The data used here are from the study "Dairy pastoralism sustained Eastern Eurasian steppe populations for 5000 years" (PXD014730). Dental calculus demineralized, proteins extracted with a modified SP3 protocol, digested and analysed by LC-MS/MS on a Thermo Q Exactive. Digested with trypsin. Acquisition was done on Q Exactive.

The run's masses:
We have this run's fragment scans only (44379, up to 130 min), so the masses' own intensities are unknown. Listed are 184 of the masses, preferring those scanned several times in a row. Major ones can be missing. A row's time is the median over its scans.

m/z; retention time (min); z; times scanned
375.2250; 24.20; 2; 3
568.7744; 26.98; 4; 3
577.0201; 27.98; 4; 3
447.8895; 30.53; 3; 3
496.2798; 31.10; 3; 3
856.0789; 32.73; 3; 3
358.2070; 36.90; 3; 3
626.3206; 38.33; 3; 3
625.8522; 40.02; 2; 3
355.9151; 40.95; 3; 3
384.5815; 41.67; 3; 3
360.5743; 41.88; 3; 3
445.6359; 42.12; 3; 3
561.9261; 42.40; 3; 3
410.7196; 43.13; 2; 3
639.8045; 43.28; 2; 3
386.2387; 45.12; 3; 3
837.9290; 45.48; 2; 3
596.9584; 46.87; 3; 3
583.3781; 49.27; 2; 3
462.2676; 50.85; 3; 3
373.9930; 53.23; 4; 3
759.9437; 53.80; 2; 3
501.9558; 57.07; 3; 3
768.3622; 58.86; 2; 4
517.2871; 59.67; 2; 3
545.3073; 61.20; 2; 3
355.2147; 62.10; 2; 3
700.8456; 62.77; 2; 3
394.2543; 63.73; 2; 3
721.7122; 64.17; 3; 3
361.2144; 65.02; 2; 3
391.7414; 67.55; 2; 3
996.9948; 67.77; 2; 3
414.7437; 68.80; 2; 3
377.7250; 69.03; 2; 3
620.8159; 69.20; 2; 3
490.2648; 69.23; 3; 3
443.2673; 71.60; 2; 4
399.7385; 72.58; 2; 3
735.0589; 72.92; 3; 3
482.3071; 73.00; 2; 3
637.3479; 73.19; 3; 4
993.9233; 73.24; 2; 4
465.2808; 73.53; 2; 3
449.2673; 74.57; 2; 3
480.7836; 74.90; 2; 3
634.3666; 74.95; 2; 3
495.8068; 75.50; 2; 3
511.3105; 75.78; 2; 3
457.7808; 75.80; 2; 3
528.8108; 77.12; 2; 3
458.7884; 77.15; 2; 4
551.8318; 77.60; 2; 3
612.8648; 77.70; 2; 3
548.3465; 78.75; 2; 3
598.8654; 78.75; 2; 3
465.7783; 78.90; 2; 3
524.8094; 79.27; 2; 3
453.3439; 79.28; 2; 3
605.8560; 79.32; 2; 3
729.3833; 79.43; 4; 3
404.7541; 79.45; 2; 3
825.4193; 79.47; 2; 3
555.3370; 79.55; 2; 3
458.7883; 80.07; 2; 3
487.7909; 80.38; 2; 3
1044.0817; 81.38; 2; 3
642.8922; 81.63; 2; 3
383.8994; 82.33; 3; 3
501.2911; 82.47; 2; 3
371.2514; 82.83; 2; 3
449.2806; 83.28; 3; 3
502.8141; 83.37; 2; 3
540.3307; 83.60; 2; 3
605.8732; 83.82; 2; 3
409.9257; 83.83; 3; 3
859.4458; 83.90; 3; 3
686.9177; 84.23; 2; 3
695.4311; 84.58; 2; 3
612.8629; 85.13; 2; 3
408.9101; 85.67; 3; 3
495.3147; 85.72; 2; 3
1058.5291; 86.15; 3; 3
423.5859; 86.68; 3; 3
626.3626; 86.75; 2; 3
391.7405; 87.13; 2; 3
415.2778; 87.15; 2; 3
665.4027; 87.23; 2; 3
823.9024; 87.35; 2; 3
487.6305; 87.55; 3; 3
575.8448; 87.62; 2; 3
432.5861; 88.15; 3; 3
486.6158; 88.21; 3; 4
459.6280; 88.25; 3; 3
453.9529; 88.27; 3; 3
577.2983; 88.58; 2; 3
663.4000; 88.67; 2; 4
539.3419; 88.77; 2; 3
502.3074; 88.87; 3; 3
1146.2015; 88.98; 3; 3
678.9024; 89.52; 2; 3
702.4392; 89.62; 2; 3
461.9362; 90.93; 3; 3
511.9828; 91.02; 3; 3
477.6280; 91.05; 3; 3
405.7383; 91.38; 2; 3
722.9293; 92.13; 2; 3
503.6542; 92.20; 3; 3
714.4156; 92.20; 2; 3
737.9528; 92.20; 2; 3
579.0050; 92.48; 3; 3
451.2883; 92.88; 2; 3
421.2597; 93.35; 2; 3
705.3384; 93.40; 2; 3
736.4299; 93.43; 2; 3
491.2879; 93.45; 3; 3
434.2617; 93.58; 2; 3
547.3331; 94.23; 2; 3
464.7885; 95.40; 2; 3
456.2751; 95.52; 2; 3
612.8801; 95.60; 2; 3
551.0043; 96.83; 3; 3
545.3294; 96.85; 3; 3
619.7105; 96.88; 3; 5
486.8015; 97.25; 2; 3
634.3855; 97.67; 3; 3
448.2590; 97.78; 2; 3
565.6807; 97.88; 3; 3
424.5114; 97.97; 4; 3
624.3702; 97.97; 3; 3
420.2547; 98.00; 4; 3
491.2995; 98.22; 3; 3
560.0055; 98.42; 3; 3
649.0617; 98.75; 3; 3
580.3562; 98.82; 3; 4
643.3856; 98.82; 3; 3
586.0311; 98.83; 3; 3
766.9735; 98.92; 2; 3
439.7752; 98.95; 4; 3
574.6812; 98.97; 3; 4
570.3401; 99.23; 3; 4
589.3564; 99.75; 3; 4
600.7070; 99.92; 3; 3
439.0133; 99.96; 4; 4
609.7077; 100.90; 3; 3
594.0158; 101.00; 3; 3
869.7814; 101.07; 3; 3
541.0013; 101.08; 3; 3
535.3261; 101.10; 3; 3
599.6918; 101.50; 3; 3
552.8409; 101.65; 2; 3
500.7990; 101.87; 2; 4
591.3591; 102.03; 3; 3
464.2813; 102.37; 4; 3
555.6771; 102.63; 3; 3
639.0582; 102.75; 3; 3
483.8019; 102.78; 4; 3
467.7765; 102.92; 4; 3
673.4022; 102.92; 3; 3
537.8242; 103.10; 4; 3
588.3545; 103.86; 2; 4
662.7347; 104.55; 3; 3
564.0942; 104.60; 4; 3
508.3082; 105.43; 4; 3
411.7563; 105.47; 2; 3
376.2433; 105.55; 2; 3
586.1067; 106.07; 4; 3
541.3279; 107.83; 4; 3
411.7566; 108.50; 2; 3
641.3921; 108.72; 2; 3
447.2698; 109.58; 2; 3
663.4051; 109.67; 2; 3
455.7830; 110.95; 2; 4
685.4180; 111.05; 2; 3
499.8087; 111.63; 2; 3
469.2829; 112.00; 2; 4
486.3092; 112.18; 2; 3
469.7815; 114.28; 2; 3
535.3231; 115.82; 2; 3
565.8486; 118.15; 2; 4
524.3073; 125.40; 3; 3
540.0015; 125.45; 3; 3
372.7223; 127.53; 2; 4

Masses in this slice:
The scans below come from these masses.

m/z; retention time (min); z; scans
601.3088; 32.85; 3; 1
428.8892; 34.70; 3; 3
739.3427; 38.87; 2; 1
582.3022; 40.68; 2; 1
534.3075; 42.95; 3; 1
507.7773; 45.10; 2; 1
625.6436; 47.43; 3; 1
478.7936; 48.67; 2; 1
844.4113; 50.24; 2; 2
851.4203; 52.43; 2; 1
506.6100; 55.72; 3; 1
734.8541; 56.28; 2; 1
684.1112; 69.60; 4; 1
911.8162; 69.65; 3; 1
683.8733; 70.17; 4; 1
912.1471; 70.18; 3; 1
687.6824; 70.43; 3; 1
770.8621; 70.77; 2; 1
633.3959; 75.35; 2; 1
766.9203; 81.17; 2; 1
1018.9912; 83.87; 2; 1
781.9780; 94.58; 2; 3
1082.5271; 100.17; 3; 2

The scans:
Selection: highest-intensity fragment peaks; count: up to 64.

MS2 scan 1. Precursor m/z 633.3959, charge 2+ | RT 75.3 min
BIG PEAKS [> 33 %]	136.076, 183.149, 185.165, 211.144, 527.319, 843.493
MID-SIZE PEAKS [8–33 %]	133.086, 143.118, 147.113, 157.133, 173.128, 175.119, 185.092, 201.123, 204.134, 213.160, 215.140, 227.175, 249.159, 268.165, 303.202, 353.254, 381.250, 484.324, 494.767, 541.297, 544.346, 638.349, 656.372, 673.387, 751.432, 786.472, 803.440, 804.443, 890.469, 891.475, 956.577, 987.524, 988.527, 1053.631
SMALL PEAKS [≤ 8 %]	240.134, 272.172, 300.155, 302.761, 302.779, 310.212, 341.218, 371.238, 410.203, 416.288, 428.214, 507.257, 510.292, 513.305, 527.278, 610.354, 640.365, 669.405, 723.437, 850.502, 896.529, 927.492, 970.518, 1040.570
Suggested sequence: LVPLGLEGAIVGK - very strong
What each peak is:
m/z 147.113: y1
m/z 204.134: y2
m/z 303.202: y3
m/z 416.288: y4
m/z 544.346: y6
m/z 673.387: y7
m/z 786.472: y8
m/z 843.493: y9
m/z 956.577: y10
m/z 1053.631: y11
m/z 527.319: y11++
m/z 213.160: b2
m/z 310.212: b3
m/z 850.502: b9
m/z 185.165: a2
m/z 183.149: int PL-CO
m/z 211.144: int PL
m/z 268.165: int PLG
m/z 300.155: int GLE
m/z 341.218: int GAIV
m/z 381.250: int PLGL
m/z 510.292: int PLGLE

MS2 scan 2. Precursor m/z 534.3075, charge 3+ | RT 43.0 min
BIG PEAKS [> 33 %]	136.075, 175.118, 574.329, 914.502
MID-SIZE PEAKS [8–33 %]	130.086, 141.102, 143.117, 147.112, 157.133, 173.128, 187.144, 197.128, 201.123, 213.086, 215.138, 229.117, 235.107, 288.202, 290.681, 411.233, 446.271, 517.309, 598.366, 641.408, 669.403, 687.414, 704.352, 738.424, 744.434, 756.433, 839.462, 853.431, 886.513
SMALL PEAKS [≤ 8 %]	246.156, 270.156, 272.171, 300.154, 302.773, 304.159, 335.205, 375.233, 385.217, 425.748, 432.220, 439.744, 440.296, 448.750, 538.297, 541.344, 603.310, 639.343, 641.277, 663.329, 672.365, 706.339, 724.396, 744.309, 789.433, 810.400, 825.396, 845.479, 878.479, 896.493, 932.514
Suggested sequence: RALVTGASTGIGAATVR - very strong
What each peak is:
m/z 175.118: y1
m/z 375.233: y3
m/z 446.271: y4
m/z 517.309: y5
m/z 574.329: y6
m/z 687.414: y7
m/z 744.434: y8
m/z 845.479: y9
m/z 932.514: y10
m/z 440.296: b4
m/z 541.344: b5
m/z 598.366: b6
m/z 669.403: b7
m/z 335.205: b7++
m/z 756.433: b8
m/z 914.502: b10
m/z 290.681: b6-H2O++
m/z 738.424: b8-H2O
m/z 896.493: b10-H2O
m/z 448.750: b10-H2O++
m/z 641.408: a7
m/z 886.513: a10
m/z 173.128: int VT-CO
m/z 201.123: int VT

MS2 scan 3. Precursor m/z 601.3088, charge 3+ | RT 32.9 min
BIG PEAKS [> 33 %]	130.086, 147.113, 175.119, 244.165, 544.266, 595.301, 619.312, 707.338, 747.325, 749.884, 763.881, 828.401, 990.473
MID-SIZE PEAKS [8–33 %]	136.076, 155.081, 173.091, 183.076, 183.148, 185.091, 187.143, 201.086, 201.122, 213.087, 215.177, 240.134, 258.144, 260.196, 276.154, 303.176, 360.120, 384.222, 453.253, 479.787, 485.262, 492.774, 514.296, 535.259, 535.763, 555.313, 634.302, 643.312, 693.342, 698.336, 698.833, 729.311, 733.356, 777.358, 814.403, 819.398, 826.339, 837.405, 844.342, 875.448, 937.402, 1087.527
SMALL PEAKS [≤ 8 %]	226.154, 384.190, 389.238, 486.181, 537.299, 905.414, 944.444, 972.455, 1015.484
Suggested sequence: EAEDQRN(deam)RTLAQLEK - strong
What each peak is:
m/z 147.113: y1
m/z 276.154: y2
m/z 389.238: y3
m/z 479.787: y8++
m/z 537.299: y9++
m/z 201.086: b2
m/z 729.311: b6
m/z 844.342: b7
m/z 643.312: b11++
m/z 707.338: b12++
m/z 763.881: b13++
m/z 828.401: b14++
m/z 130.086: y1-NH3
m/z 258.144: y2-H2O
m/z 183.076: b2-H2O
m/z 826.339: b7-H2O
m/z 634.302: b11-H2O++
m/z 698.336: b12-H2O++
m/z 819.398: b14-H2O++
m/z 173.091: a2
m/z 595.301: p-H2O+++
m/z 698.833: b12-H2O++ isotope

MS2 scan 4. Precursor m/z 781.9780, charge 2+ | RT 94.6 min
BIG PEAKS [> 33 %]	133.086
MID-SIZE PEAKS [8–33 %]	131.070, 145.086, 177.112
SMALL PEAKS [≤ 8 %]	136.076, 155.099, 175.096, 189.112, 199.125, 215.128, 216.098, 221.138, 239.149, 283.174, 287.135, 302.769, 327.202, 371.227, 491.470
Suggested sequence: not identified

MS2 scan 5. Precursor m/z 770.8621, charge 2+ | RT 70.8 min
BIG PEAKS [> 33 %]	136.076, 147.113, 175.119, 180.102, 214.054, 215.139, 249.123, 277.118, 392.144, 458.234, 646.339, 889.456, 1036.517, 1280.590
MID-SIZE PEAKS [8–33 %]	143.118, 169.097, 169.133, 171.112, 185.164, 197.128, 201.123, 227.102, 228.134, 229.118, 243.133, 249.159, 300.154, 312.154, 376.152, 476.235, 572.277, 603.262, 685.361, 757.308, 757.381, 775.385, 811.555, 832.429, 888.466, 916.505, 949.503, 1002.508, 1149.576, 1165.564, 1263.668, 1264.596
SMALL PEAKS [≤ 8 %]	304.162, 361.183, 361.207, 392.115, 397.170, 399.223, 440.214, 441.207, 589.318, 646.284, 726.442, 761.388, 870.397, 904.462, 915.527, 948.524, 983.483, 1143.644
Suggested sequence: LM(ox)DEFGFLNPGER - very strong
What each peak is:
m/z 175.119: y1
m/z 304.162: y2
m/z 361.183: y3
m/z 458.234: y4
m/z 572.277: y5
m/z 685.361: y6
m/z 832.429: y7
m/z 889.456: y8
m/z 1036.517: y9
m/z 1165.564: y10
m/z 1280.590: y11
m/z 376.152: b3
m/z 441.207: y4-NH3
m/z 197.128: b2-CH4SO
m/z 312.154: b3-CH4SO
m/z 392.144: int DEF

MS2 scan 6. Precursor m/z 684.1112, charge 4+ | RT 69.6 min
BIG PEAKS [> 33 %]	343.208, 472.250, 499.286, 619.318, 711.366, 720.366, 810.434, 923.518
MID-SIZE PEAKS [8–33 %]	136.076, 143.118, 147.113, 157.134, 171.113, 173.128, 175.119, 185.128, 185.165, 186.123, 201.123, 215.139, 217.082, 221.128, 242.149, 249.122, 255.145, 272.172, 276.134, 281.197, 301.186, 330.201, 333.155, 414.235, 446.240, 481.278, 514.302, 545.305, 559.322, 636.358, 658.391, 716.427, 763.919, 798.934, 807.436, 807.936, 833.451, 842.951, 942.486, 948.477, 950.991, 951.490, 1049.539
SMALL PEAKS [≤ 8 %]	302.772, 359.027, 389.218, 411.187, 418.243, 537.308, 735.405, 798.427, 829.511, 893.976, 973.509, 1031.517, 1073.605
Suggested sequence: GKLDGYALRVPVPTGSATDLTFEAPR via the M+2 peak - strong
What each peak is:
m/z 175.119: y1
m/z 272.172: y2
m/z 343.208: y3
m/z 472.250: y4
m/z 619.318: y5
m/z 720.366: y6
m/z 833.451: y7
m/z 948.477: y8
m/z 186.123: b2
m/z 414.235: b4
m/z 1073.605: b10
m/z 537.308: b10++
m/z 255.145: y2-NH3
m/z 1031.517: y9-H2O
m/z 281.197: b3-H2O
m/z 136.076: Y immonium

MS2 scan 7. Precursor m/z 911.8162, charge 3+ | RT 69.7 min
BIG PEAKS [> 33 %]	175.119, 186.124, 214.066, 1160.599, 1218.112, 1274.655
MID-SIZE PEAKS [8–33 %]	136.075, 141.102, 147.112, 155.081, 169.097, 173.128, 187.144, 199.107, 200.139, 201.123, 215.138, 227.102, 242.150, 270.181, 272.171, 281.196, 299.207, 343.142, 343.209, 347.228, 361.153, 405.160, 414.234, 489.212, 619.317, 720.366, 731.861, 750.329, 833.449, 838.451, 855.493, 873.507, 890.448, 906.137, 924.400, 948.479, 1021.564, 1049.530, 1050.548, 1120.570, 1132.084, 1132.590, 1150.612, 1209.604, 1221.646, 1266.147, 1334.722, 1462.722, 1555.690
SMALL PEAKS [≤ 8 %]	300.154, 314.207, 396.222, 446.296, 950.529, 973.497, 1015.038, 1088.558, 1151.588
Suggested sequence: GKLDGYALRVPVPTGSATDLTFEAPR via the M+2 peak - strong
What each peak is:
m/z 175.119: y1
m/z 272.171: y2
m/z 343.209: y3
m/z 619.317: y5
m/z 720.366: y6
m/z 833.449: y7
m/z 948.479: y8
m/z 1049.530: y9
m/z 1120.570: y10
m/z 1462.722: y14
m/z 731.861: y14++
m/z 186.124: b2
m/z 299.207: b3
m/z 414.234: b4
m/z 1150.612: y22-H2O++
m/z 169.097: b2-NH3
m/z 281.196: b3-H2O
m/z 141.102: b3-H2O++
m/z 396.222: b4-H2O
m/z 199.107: b4-NH3++
m/z 1221.646: b24-H2O++
m/z 136.075: Y immonium

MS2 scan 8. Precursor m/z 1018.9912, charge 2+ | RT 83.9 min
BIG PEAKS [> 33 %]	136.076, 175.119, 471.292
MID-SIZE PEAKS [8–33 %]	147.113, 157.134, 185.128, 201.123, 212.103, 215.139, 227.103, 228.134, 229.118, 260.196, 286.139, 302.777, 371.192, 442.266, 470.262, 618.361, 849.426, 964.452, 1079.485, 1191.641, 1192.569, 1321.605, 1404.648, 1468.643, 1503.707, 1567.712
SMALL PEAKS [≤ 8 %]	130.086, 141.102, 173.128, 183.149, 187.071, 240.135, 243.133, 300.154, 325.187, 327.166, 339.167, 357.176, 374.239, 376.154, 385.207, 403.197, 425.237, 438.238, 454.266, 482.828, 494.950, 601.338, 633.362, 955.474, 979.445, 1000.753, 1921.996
Suggested sequence: ALEGVVM(ox)ELDDC(cam)AFPNLK - very strong
What each peak is:
m/z 147.113: y1
m/z 260.196: y2
m/z 374.239: y3
m/z 471.292: y4
m/z 618.361: y5
m/z 849.426: y7
m/z 964.452: y8
m/z 1079.485: y9
m/z 1192.569: y10
m/z 1321.605: y11
m/z 1468.643: y12
m/z 1567.712: y13
m/z 185.128: b2
m/z 371.192: b4
m/z 470.262: b5
m/z 130.086: y1-NH3
m/z 454.266: y4-NH3
m/z 601.338: y5-NH3
m/z 1404.648: y12-CH4SO
m/z 1503.707: y13-CH4SO
m/z 157.134: a2
m/z 442.266: a5
m/z 187.071: int EG
m/z 201.123: int LD-CO
m/z 212.103: int PN
m/z 215.139: int LE-CO
m/z 228.134: int NL
m/z 229.118: int LD
m/z 243.133: int LE
m/z 286.139: int EGV
m/z 300.154: int LEG
m/z 325.187: int PNL
m/z 376.154: int VM(ox)E
m/z 385.207: int EGVV
m/z 403.197: int GVVM(ox)

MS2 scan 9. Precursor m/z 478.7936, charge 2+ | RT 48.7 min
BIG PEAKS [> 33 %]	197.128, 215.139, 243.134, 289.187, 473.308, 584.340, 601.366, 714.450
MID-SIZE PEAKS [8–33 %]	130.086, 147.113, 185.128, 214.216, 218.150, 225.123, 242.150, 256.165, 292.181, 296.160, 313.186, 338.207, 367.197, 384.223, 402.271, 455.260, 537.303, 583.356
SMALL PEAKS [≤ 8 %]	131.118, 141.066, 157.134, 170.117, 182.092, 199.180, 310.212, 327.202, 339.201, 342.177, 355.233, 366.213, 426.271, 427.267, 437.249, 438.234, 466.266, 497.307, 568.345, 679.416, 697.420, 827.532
Suggested sequence: ELIQAIAAK - very strong
What each peak is:
m/z 147.113: y1
m/z 218.150: y2
m/z 289.187: y3
m/z 402.271: y4
m/z 473.308: y5
m/z 601.366: y6
m/z 714.450: y7
m/z 827.532: y8
m/z 243.134: b2
m/z 130.086: y1-NH3
m/z 584.340: y6-NH3
m/z 697.420: y7-NH3
m/z 225.123: b2-H2O
m/z 338.207: b3-H2O
m/z 466.266: b4-H2O
m/z 537.303: b5-H2O
m/z 215.139: a2
m/z 157.134: int AI-CO
m/z 185.128: int AI
m/z 242.150: int IQ
m/z 256.165: int AIA
m/z 313.186: int IQA
m/z 327.202: int AIAA
m/z 355.233: int LIQ
m/z 384.223: int QAIA
m/z 426.271: int LIQA

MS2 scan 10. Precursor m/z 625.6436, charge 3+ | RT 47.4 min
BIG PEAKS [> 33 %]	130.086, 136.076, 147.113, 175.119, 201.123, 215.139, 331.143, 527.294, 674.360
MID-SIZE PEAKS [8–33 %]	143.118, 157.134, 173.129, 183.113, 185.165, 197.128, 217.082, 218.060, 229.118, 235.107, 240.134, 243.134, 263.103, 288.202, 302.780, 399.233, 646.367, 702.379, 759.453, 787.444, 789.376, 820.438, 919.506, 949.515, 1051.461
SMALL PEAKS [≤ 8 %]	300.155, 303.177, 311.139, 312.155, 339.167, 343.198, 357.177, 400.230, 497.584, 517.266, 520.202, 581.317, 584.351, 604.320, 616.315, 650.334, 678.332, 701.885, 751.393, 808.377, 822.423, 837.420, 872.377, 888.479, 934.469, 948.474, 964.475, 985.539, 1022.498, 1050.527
Suggested sequence: RIEQFLSQNTYM(ox)AEK via the M+1 peak - moderate
What each peak is:
m/z 147.113: y1
m/z 872.377: y7
m/z 399.233: b3
m/z 527.294: b4
m/z 674.360: b5
m/z 787.444: b6
m/z 130.086: y1-NH3
m/z 808.377: y7-CH4SO
m/z 646.367: a5
m/z 759.453: a6
m/z 136.076: Y immonium

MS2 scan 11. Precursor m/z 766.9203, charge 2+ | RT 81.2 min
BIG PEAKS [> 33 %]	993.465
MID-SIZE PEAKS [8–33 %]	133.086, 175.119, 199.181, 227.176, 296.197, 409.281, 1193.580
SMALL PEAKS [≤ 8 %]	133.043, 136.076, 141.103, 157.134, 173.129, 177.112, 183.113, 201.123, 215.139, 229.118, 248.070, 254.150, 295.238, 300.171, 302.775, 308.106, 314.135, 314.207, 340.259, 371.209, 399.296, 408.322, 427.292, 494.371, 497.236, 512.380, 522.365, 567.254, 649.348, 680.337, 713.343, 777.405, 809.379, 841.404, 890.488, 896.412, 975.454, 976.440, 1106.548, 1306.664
Suggested sequence: LLLSIPSELGYGDR - very strong
What each peak is:
m/z 175.119: y1
m/z 567.254: y5
m/z 680.337: y6
m/z 809.379: y7
m/z 896.412: y8
m/z 993.465: y9
m/z 497.236: y9++
m/z 1106.548: y10
m/z 1193.580: y11
m/z 1306.664: y12
m/z 227.176: b2
m/z 340.259: b3
m/z 427.292: b4
m/z 975.454: y9-H2O
m/z 976.440: y9-NH3
m/z 409.281: b4-H2O
m/z 522.365: b5-H2O
m/z 199.181: a2
m/z 399.296: a4
m/z 173.129: int LS-CO
m/z 183.113: int LS-H2O
m/z 201.123: int LS
m/z 296.197: int LLS-H2O
m/z 314.135: int PSE
m/z 314.207: int LLS
m/z 136.076: Y immonium

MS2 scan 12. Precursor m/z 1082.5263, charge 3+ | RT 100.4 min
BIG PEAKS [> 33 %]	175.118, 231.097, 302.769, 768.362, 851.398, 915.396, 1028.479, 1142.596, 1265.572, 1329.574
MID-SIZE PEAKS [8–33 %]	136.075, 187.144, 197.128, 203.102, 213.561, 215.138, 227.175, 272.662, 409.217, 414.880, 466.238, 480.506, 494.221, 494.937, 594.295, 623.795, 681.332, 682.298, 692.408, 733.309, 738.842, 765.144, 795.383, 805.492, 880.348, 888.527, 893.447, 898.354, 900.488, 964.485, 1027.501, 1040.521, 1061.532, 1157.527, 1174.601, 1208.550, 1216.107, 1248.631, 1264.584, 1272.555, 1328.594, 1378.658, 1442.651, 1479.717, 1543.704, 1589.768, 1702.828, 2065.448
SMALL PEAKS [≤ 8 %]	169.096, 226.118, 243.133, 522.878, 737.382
Suggested sequence: TESGFTQM(ox)PPRDILLTIGDEIM(ox)SSANSFR - very strong
What each peak is:
m/z 175.118: y1
m/z 409.217: y3
m/z 594.295: y5
m/z 681.332: y6
m/z 768.362: y7
m/z 915.396: y8
m/z 1028.479: y9
m/z 1157.527: y10
m/z 1272.555: y11
m/z 1329.574: y12
m/z 1442.651: y13
m/z 1543.704: y14
m/z 1174.601: y21++
m/z 231.097: b2
m/z 898.354: b8
m/z 682.298: b12++
m/z 738.842: b13++
m/z 1589.768: b14
m/z 795.383: b14++
m/z 1702.828: b15
m/z 851.398: y8-CH4SO
m/z 964.485: y9-CH4SO
m/z 1208.550: y11-CH4SO
m/z 1265.572: y12-CH4SO
m/z 1378.658: y13-CH4SO
m/z 1142.596: y21-CH4SO++
m/z 733.309: b7-H2O
m/z 880.348: b8-H2O
m/z 893.447: b16-H2O++
m/z 203.102: a2
m/z 187.144: int LT-CO
m/z 197.128: int LT-H2O
m/z 215.138: int LT
m/z 227.175: int IL
m/z 243.133: int EI
m/z 466.238: int PPRD
m/z 692.408: int PPRDIL

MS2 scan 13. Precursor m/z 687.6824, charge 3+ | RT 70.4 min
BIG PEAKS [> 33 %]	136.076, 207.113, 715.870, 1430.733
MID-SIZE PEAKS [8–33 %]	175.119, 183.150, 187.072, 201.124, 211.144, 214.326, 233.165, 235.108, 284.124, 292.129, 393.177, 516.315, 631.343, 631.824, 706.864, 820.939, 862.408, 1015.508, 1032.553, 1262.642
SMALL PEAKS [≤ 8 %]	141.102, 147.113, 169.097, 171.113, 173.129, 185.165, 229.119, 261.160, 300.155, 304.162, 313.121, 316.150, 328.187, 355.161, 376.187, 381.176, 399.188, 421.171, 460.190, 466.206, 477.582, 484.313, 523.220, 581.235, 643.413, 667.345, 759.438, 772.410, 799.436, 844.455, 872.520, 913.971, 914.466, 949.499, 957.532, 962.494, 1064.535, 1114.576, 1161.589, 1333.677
Suggested sequence: YAGEPIPATEC(cam)LKDVLER - very strong
What each peak is:
m/z 175.119: y1
m/z 304.162: y2
m/z 516.315: y4
m/z 631.343: y5
m/z 759.438: y6
m/z 872.520: y7
m/z 1032.553: y8
m/z 1161.589: y9
m/z 1262.642: y10
m/z 631.824: y10++
m/z 1333.677: y11
m/z 667.345: y11++
m/z 1430.733: y12
m/z 715.870: y12++
m/z 772.410: y13++
m/z 820.939: y14++
m/z 913.971: y16++
m/z 235.108: b2
m/z 292.129: b3
m/z 421.171: b4
m/z 706.864: y12-H2O++
m/z 207.113: a2
m/z 393.177: a4
m/z 141.102: int PA-CO
m/z 169.097: int PA
m/z 183.150: int PI-CO
m/z 187.072: int GE
m/z 211.144: int PI
m/z 284.124: int GEP
m/z 328.187: int DVL
m/z 355.161: int AGEP
m/z 399.188: int PATE
m/z 136.076: Y immonium

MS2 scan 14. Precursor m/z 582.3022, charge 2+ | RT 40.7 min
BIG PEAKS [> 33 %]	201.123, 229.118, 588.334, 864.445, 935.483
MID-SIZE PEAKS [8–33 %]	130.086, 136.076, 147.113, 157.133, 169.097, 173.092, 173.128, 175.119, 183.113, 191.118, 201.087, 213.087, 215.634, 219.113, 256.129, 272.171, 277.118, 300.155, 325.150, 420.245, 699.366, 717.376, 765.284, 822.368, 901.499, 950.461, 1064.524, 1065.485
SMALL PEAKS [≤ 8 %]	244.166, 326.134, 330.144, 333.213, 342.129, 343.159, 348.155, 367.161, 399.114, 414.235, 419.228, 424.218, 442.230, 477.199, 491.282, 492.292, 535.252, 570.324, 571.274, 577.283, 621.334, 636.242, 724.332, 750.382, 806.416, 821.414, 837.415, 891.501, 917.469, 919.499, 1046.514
Suggested sequence: VEAFEPASSVK - very strong
What each peak is:
m/z 147.113: y1
m/z 333.213: y3
m/z 420.245: y4
m/z 491.282: y5
m/z 588.334: y6
m/z 717.376: y7
m/z 864.445: y8
m/z 935.483: y9
m/z 1064.524: y10
m/z 229.118: b2
m/z 300.155: b3
m/z 130.086: y1-NH3
m/z 570.324: y6-H2O
m/z 699.366: y7-H2O
m/z 917.469: y9-H2O
m/z 1046.514: y10-H2O
m/z 201.123: a2
m/z 169.097: int PA
m/z 173.092: int EA-CO
m/z 191.118: int AF-CO
m/z 201.087: int EA
m/z 219.113: int AF
m/z 256.129: int PAS
m/z 277.118: int FE
m/z 330.144: int EAF-H2O
m/z 343.159: int PASS
m/z 348.155: int EAF
m/z 442.230: int PASSV
m/z 477.199: int EAFE

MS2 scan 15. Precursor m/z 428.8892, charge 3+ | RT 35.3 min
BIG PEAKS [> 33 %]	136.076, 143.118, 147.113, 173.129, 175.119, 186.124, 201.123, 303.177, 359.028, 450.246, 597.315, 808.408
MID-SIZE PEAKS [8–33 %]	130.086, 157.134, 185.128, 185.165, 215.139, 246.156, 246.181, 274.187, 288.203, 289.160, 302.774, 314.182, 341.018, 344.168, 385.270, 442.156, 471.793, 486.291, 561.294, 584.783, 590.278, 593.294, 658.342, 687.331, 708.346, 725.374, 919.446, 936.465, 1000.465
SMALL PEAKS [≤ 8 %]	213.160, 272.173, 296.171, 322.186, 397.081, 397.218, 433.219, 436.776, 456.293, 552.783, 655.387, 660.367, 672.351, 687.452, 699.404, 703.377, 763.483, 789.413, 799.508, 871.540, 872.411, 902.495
Suggested sequence: VGKQM(ox)QFFGAR - very strong
What each peak is:
m/z 175.119: y1
m/z 246.156: y2
m/z 303.177: y3
m/z 450.246: y4
m/z 597.315: y5
m/z 725.374: y6
m/z 872.411: y7
m/z 1000.465: y8
m/z 593.294: y10++
m/z 433.219: y4-NH3
m/z 708.346: y6-NH3
m/z 808.408: y7-CH4SO
m/z 936.465: y8-CH4SO
m/z 561.294: y10-CH4SO++
m/z 584.783: y10-NH3++
m/z 314.182: int GKQ

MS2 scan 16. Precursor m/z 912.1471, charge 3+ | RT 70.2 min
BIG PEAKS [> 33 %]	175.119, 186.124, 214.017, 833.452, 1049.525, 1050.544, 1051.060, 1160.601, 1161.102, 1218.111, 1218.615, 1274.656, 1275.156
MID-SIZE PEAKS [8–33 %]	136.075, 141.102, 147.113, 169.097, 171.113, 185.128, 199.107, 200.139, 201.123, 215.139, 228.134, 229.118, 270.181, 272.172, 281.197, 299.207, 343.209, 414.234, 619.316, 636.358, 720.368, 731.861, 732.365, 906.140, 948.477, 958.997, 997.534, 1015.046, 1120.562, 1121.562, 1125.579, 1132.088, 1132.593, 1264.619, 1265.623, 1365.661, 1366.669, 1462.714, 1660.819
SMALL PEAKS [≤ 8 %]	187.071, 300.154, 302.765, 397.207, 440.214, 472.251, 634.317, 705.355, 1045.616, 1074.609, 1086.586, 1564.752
Suggested sequence: GKLDGYALRVPVPTGSATDLTFEAPR via the M+3 peak - strong
What each peak is:
m/z 175.119: y1
m/z 272.172: y2
m/z 343.209: y3
m/z 472.251: y4
m/z 619.316: y5
m/z 720.368: y6
m/z 833.452: y7
m/z 948.477: y8
m/z 1049.525: y9
m/z 1120.562: y10
m/z 1264.619: y12
m/z 1365.661: y13
m/z 1462.714: y14
m/z 731.861: y14++
m/z 186.124: b2
m/z 299.207: b3
m/z 414.234: b4
m/z 634.317: b6
m/z 705.355: b7
m/z 169.097: b2-NH3
m/z 281.197: b3-H2O
m/z 141.102: b3-H2O++
m/z 397.207: b4-NH3
m/z 199.107: b4-NH3++
m/z 997.534: b20-H2O++
m/z 136.075: Y immonium
m/z 732.365: y14++ isotope
m/z 1121.562: y10 isotope
m/z 1265.623: y12 isotope
m/z 1366.669: y13 isotope

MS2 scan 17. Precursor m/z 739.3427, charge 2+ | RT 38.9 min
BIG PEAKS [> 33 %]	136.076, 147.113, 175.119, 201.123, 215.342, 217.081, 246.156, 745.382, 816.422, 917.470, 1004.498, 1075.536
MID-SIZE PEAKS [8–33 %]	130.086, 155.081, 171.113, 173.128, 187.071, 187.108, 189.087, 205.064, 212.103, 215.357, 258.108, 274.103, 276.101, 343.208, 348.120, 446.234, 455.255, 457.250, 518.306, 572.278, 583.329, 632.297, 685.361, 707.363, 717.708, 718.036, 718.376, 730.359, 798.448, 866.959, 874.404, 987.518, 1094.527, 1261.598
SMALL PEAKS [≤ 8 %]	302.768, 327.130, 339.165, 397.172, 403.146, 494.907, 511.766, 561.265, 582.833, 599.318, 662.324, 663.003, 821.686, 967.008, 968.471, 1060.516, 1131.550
Suggested sequence: SQ(deam)GEASTALAN(deam)AEAR - very strong
What each peak is:
m/z 175.119: y1
m/z 246.156: y2
m/z 446.234: y4
m/z 561.265: y5
m/z 632.297: y6
m/z 745.382: y7
m/z 816.422: y8
m/z 917.470: y9
m/z 1004.498: y10
m/z 1075.536: y11
m/z 1261.598: y13
m/z 217.081: b2
m/z 274.103: b3
m/z 403.146: b4
m/z 189.087: a2
m/z 258.108: int GEA

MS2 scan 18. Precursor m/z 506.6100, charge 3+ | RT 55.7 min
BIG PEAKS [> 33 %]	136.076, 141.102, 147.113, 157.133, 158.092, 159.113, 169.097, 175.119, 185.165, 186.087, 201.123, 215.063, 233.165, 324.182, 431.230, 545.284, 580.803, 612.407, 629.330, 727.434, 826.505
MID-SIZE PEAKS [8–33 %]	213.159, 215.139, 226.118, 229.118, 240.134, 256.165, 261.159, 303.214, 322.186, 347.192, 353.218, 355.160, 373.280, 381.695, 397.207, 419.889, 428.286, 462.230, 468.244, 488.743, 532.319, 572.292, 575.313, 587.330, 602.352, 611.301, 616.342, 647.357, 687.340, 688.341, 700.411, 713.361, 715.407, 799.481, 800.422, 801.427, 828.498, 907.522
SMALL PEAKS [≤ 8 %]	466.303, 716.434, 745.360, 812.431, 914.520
Suggested sequence: IFPAIDVDASGTRR - very strong
What each peak is:
m/z 175.119: y1
m/z 647.357: y6
m/z 324.182: y6++
m/z 381.695: y7++
m/z 431.230: y8++
m/z 488.743: y9++
m/z 545.284: y10++
m/z 580.803: y11++
m/z 629.330: y12++
m/z 419.889: y12+++
m/z 261.159: b2
m/z 158.092: y1-NH3
m/z 745.360: y7-NH3
m/z 572.292: y11-NH3++
m/z 233.165: a2
m/z 397.207: int PAID
m/z 611.301: int PAIDVD
Likely interfering peptide: SVNRTELIAAIAEK, charge 3, m/z 505.62; its peaks: y1 147.113, y3 347.192, y6 602.352, b6 687.340, b7 800.422

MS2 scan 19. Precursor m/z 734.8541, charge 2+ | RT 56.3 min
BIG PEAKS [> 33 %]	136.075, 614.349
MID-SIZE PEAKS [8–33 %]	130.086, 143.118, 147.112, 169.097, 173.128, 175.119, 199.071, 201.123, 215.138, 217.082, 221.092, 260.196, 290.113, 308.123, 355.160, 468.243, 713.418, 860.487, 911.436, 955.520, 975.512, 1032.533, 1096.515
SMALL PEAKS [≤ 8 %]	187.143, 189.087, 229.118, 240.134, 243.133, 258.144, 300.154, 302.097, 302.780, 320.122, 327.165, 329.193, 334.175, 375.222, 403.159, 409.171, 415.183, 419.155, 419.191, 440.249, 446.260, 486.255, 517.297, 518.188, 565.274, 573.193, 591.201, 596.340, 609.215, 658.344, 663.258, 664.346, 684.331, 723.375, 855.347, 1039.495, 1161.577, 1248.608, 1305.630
Suggested sequence: YGSEGDFVPAADLK - very strong
What each peak is:
m/z 147.112: y1
m/z 260.196: y2
m/z 375.222: y3
m/z 446.260: y4
m/z 517.297: y5
m/z 614.349: y6
m/z 713.418: y7
m/z 860.487: y8
m/z 975.512: y9
m/z 1032.533: y10
m/z 1161.577: y11
m/z 1248.608: y12
m/z 1305.630: y13
m/z 221.092: b2
m/z 308.123: b3
m/z 609.215: b6
m/z 855.347: b8
m/z 130.086: y1-NH3
m/z 596.340: y6-H2O
m/z 290.113: b3-H2O
m/z 419.155: b4-H2O
m/z 591.201: b6-H2O
m/z 169.097: int PA
m/z 189.087: int SE-CO
m/z 199.071: int SE-H2O
m/z 201.123: int DL-CO
m/z 217.082: int SE
m/z 229.118: int DL
m/z 240.134: int PAA
m/z 300.154: int ADL
m/z 302.097: int EGD
m/z 320.122: int GDF
m/z 355.160: int PAAD
m/z 419.191: int GDFV
m/z 468.243: int PAADL
m/z 136.075: Y immonium

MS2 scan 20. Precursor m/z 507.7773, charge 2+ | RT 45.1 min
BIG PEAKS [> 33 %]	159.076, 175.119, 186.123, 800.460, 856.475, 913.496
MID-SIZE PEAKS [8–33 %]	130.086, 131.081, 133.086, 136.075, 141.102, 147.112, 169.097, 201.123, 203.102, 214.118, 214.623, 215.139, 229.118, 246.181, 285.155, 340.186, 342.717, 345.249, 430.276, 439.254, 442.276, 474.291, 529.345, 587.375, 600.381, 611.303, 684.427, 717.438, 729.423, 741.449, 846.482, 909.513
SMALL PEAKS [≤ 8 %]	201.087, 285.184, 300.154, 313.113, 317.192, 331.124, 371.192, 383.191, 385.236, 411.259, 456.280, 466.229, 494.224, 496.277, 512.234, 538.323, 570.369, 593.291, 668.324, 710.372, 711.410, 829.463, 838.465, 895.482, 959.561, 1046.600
Suggested sequence: TGDGPLEVVK - very strong
What each peak is:
m/z 147.112: y1
m/z 246.181: y2
m/z 345.249: y3
m/z 474.291: y4
m/z 587.375: y5
m/z 684.427: y6
m/z 342.717: y6++
m/z 741.449: y7
m/z 856.475: y8
m/z 913.496: y9
m/z 159.076: b2
m/z 331.124: b4
m/z 130.086: y1-NH3
m/z 456.280: y4-H2O
m/z 285.184: y5-H2O++
m/z 838.465: y8-H2O
m/z 895.482: y9-H2O
m/z 313.113: b4-H2O
m/z 131.081: a2
m/z 340.186: int PLE
m/z 383.191: int DGPL
m/z 439.254: int PLEV
m/z 538.323: int PLEVV
Likely interfering peptide: NVAEAVIAAR, charge 2, m/z 507.29; its peaks: y1 175.119, b2 214.118, b3 285.155, y3 317.192, y4 430.276, y5 529.345, y6 600.381, y7 729.423, y8 800.460

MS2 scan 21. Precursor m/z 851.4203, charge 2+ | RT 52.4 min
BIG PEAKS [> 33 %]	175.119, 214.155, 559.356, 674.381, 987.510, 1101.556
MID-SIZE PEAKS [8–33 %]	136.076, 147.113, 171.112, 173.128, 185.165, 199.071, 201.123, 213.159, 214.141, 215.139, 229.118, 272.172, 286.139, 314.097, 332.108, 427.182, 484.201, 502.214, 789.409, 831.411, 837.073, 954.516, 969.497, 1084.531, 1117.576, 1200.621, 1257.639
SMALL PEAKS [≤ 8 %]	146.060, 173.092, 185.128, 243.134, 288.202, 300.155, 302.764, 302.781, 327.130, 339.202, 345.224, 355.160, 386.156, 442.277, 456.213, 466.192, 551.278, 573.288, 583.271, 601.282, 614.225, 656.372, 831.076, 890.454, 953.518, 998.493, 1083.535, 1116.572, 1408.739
Suggested sequence: no confident match

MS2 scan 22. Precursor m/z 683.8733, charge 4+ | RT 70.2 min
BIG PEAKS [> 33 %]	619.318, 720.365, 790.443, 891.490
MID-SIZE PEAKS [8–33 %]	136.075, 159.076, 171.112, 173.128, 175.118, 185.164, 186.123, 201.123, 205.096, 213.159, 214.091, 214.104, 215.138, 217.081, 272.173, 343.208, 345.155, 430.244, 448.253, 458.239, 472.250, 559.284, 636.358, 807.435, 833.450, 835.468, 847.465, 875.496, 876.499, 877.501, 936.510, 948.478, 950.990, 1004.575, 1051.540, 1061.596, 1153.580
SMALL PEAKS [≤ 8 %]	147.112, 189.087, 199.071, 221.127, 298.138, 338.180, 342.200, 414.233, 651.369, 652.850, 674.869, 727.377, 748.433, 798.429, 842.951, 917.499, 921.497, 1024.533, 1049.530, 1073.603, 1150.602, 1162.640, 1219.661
Suggested sequence: GKLDGYALRVPVPTGSATDLTFEAPR via the M+1 peak - strong
What each peak is:
m/z 175.118: y1
m/z 272.173: y2
m/z 343.208: y3
m/z 472.250: y4
m/z 619.318: y5
m/z 720.365: y6
m/z 833.450: y7
m/z 948.478: y8
m/z 1049.530: y9
m/z 186.123: b2
m/z 414.233: b4
m/z 1073.603: b10
m/z 1150.602: y22-H2O++
m/z 298.138: int EAP
m/z 136.075: Y immonium

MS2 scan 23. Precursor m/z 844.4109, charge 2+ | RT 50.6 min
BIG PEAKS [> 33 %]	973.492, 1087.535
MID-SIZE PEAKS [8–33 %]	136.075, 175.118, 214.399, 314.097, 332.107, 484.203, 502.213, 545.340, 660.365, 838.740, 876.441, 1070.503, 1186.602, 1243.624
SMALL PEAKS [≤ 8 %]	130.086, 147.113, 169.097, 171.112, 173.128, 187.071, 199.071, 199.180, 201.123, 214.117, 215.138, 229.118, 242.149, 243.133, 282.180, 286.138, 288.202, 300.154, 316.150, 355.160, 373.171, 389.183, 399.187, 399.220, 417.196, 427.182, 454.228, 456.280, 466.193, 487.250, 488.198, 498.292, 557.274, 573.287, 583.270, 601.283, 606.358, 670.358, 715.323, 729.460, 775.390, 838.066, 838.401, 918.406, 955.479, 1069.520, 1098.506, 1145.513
Suggested sequence: ESDLGVNPTDDGTVIR - very strong
What each peak is:
m/z 175.118: y1
m/z 288.202: y2
m/z 545.340: y5
m/z 660.365: y6
m/z 775.390: y7
m/z 876.441: y8
m/z 973.492: y9
m/z 487.250: y9++
m/z 1087.535: y10
m/z 1186.602: y11
m/z 1243.624: y12
m/z 332.107: b3
m/z 502.213: b5
m/z 601.283: b6
m/z 715.323: b7
m/z 955.479: y9-H2O
m/z 1069.520: y10-H2O
m/z 1070.503: y10-NH3
m/z 199.071: b2-H2O
m/z 314.097: b3-H2O
m/z 427.182: b4-H2O
m/z 484.203: b5-H2O
m/z 583.270: b6-H2O
m/z 573.287: a6
m/z 171.112: int LG
m/z 173.128: int TV-CO
m/z 201.123: int TV
m/z 214.117: int VN
m/z 229.118: int DL
m/z 286.138: int DLG
m/z 316.150: int SDL
m/z 373.171: int SDLG

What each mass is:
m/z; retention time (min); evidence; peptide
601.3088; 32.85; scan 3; EAEDQRN(deam)RTLAQLEK
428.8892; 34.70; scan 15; VGKQM(ox)QFFGAR
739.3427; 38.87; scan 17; SQ(deam)GEASTALAN(deam)AEAR
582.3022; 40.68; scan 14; VEAFEPASSVK
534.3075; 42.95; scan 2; RALVTGASTGIGAATVR
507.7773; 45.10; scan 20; TGDGPLEVVK
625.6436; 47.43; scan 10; RIEQFLSQNTYM(ox)AEK via the M+1 peak (uncertain)
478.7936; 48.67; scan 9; ELIQAIAAK
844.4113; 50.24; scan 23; ESDLGVNPTDDGTVIR
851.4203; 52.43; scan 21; unlabelled
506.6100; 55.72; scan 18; IFPAIDVDASGTRR
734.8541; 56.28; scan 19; YGSEGDFVPAADLK
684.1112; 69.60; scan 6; GKLDGYALRVPVPTGSATDLTFEAPR via the M+2 peak
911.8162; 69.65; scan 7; GKLDGYALRVPVPTGSATDLTFEAPR via the M+2 peak
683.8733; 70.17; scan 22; GKLDGYALRVPVPTGSATDLTFEAPR via the M+1 peak
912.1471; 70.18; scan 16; GKLDGYALRVPVPTGSATDLTFEAPR via the M+3 peak
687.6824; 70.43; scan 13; YAGEPIPATEC(cam)LKDVLER
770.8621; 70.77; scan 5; LM(ox)DEFGFLNPGER
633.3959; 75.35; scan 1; LVPLGLEGAIVGK
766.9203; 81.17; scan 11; LLLSIPSELGYGDR
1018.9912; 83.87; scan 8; ALEGVVM(ox)ELDDC(cam)AFPNLK
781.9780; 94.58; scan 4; likely a PEG-type polymer or detergent, one of a series with steps of C2H4O
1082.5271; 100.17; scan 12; TESGFTQM(ox)PPRDILLTIGDEIM(ox)SSANSFR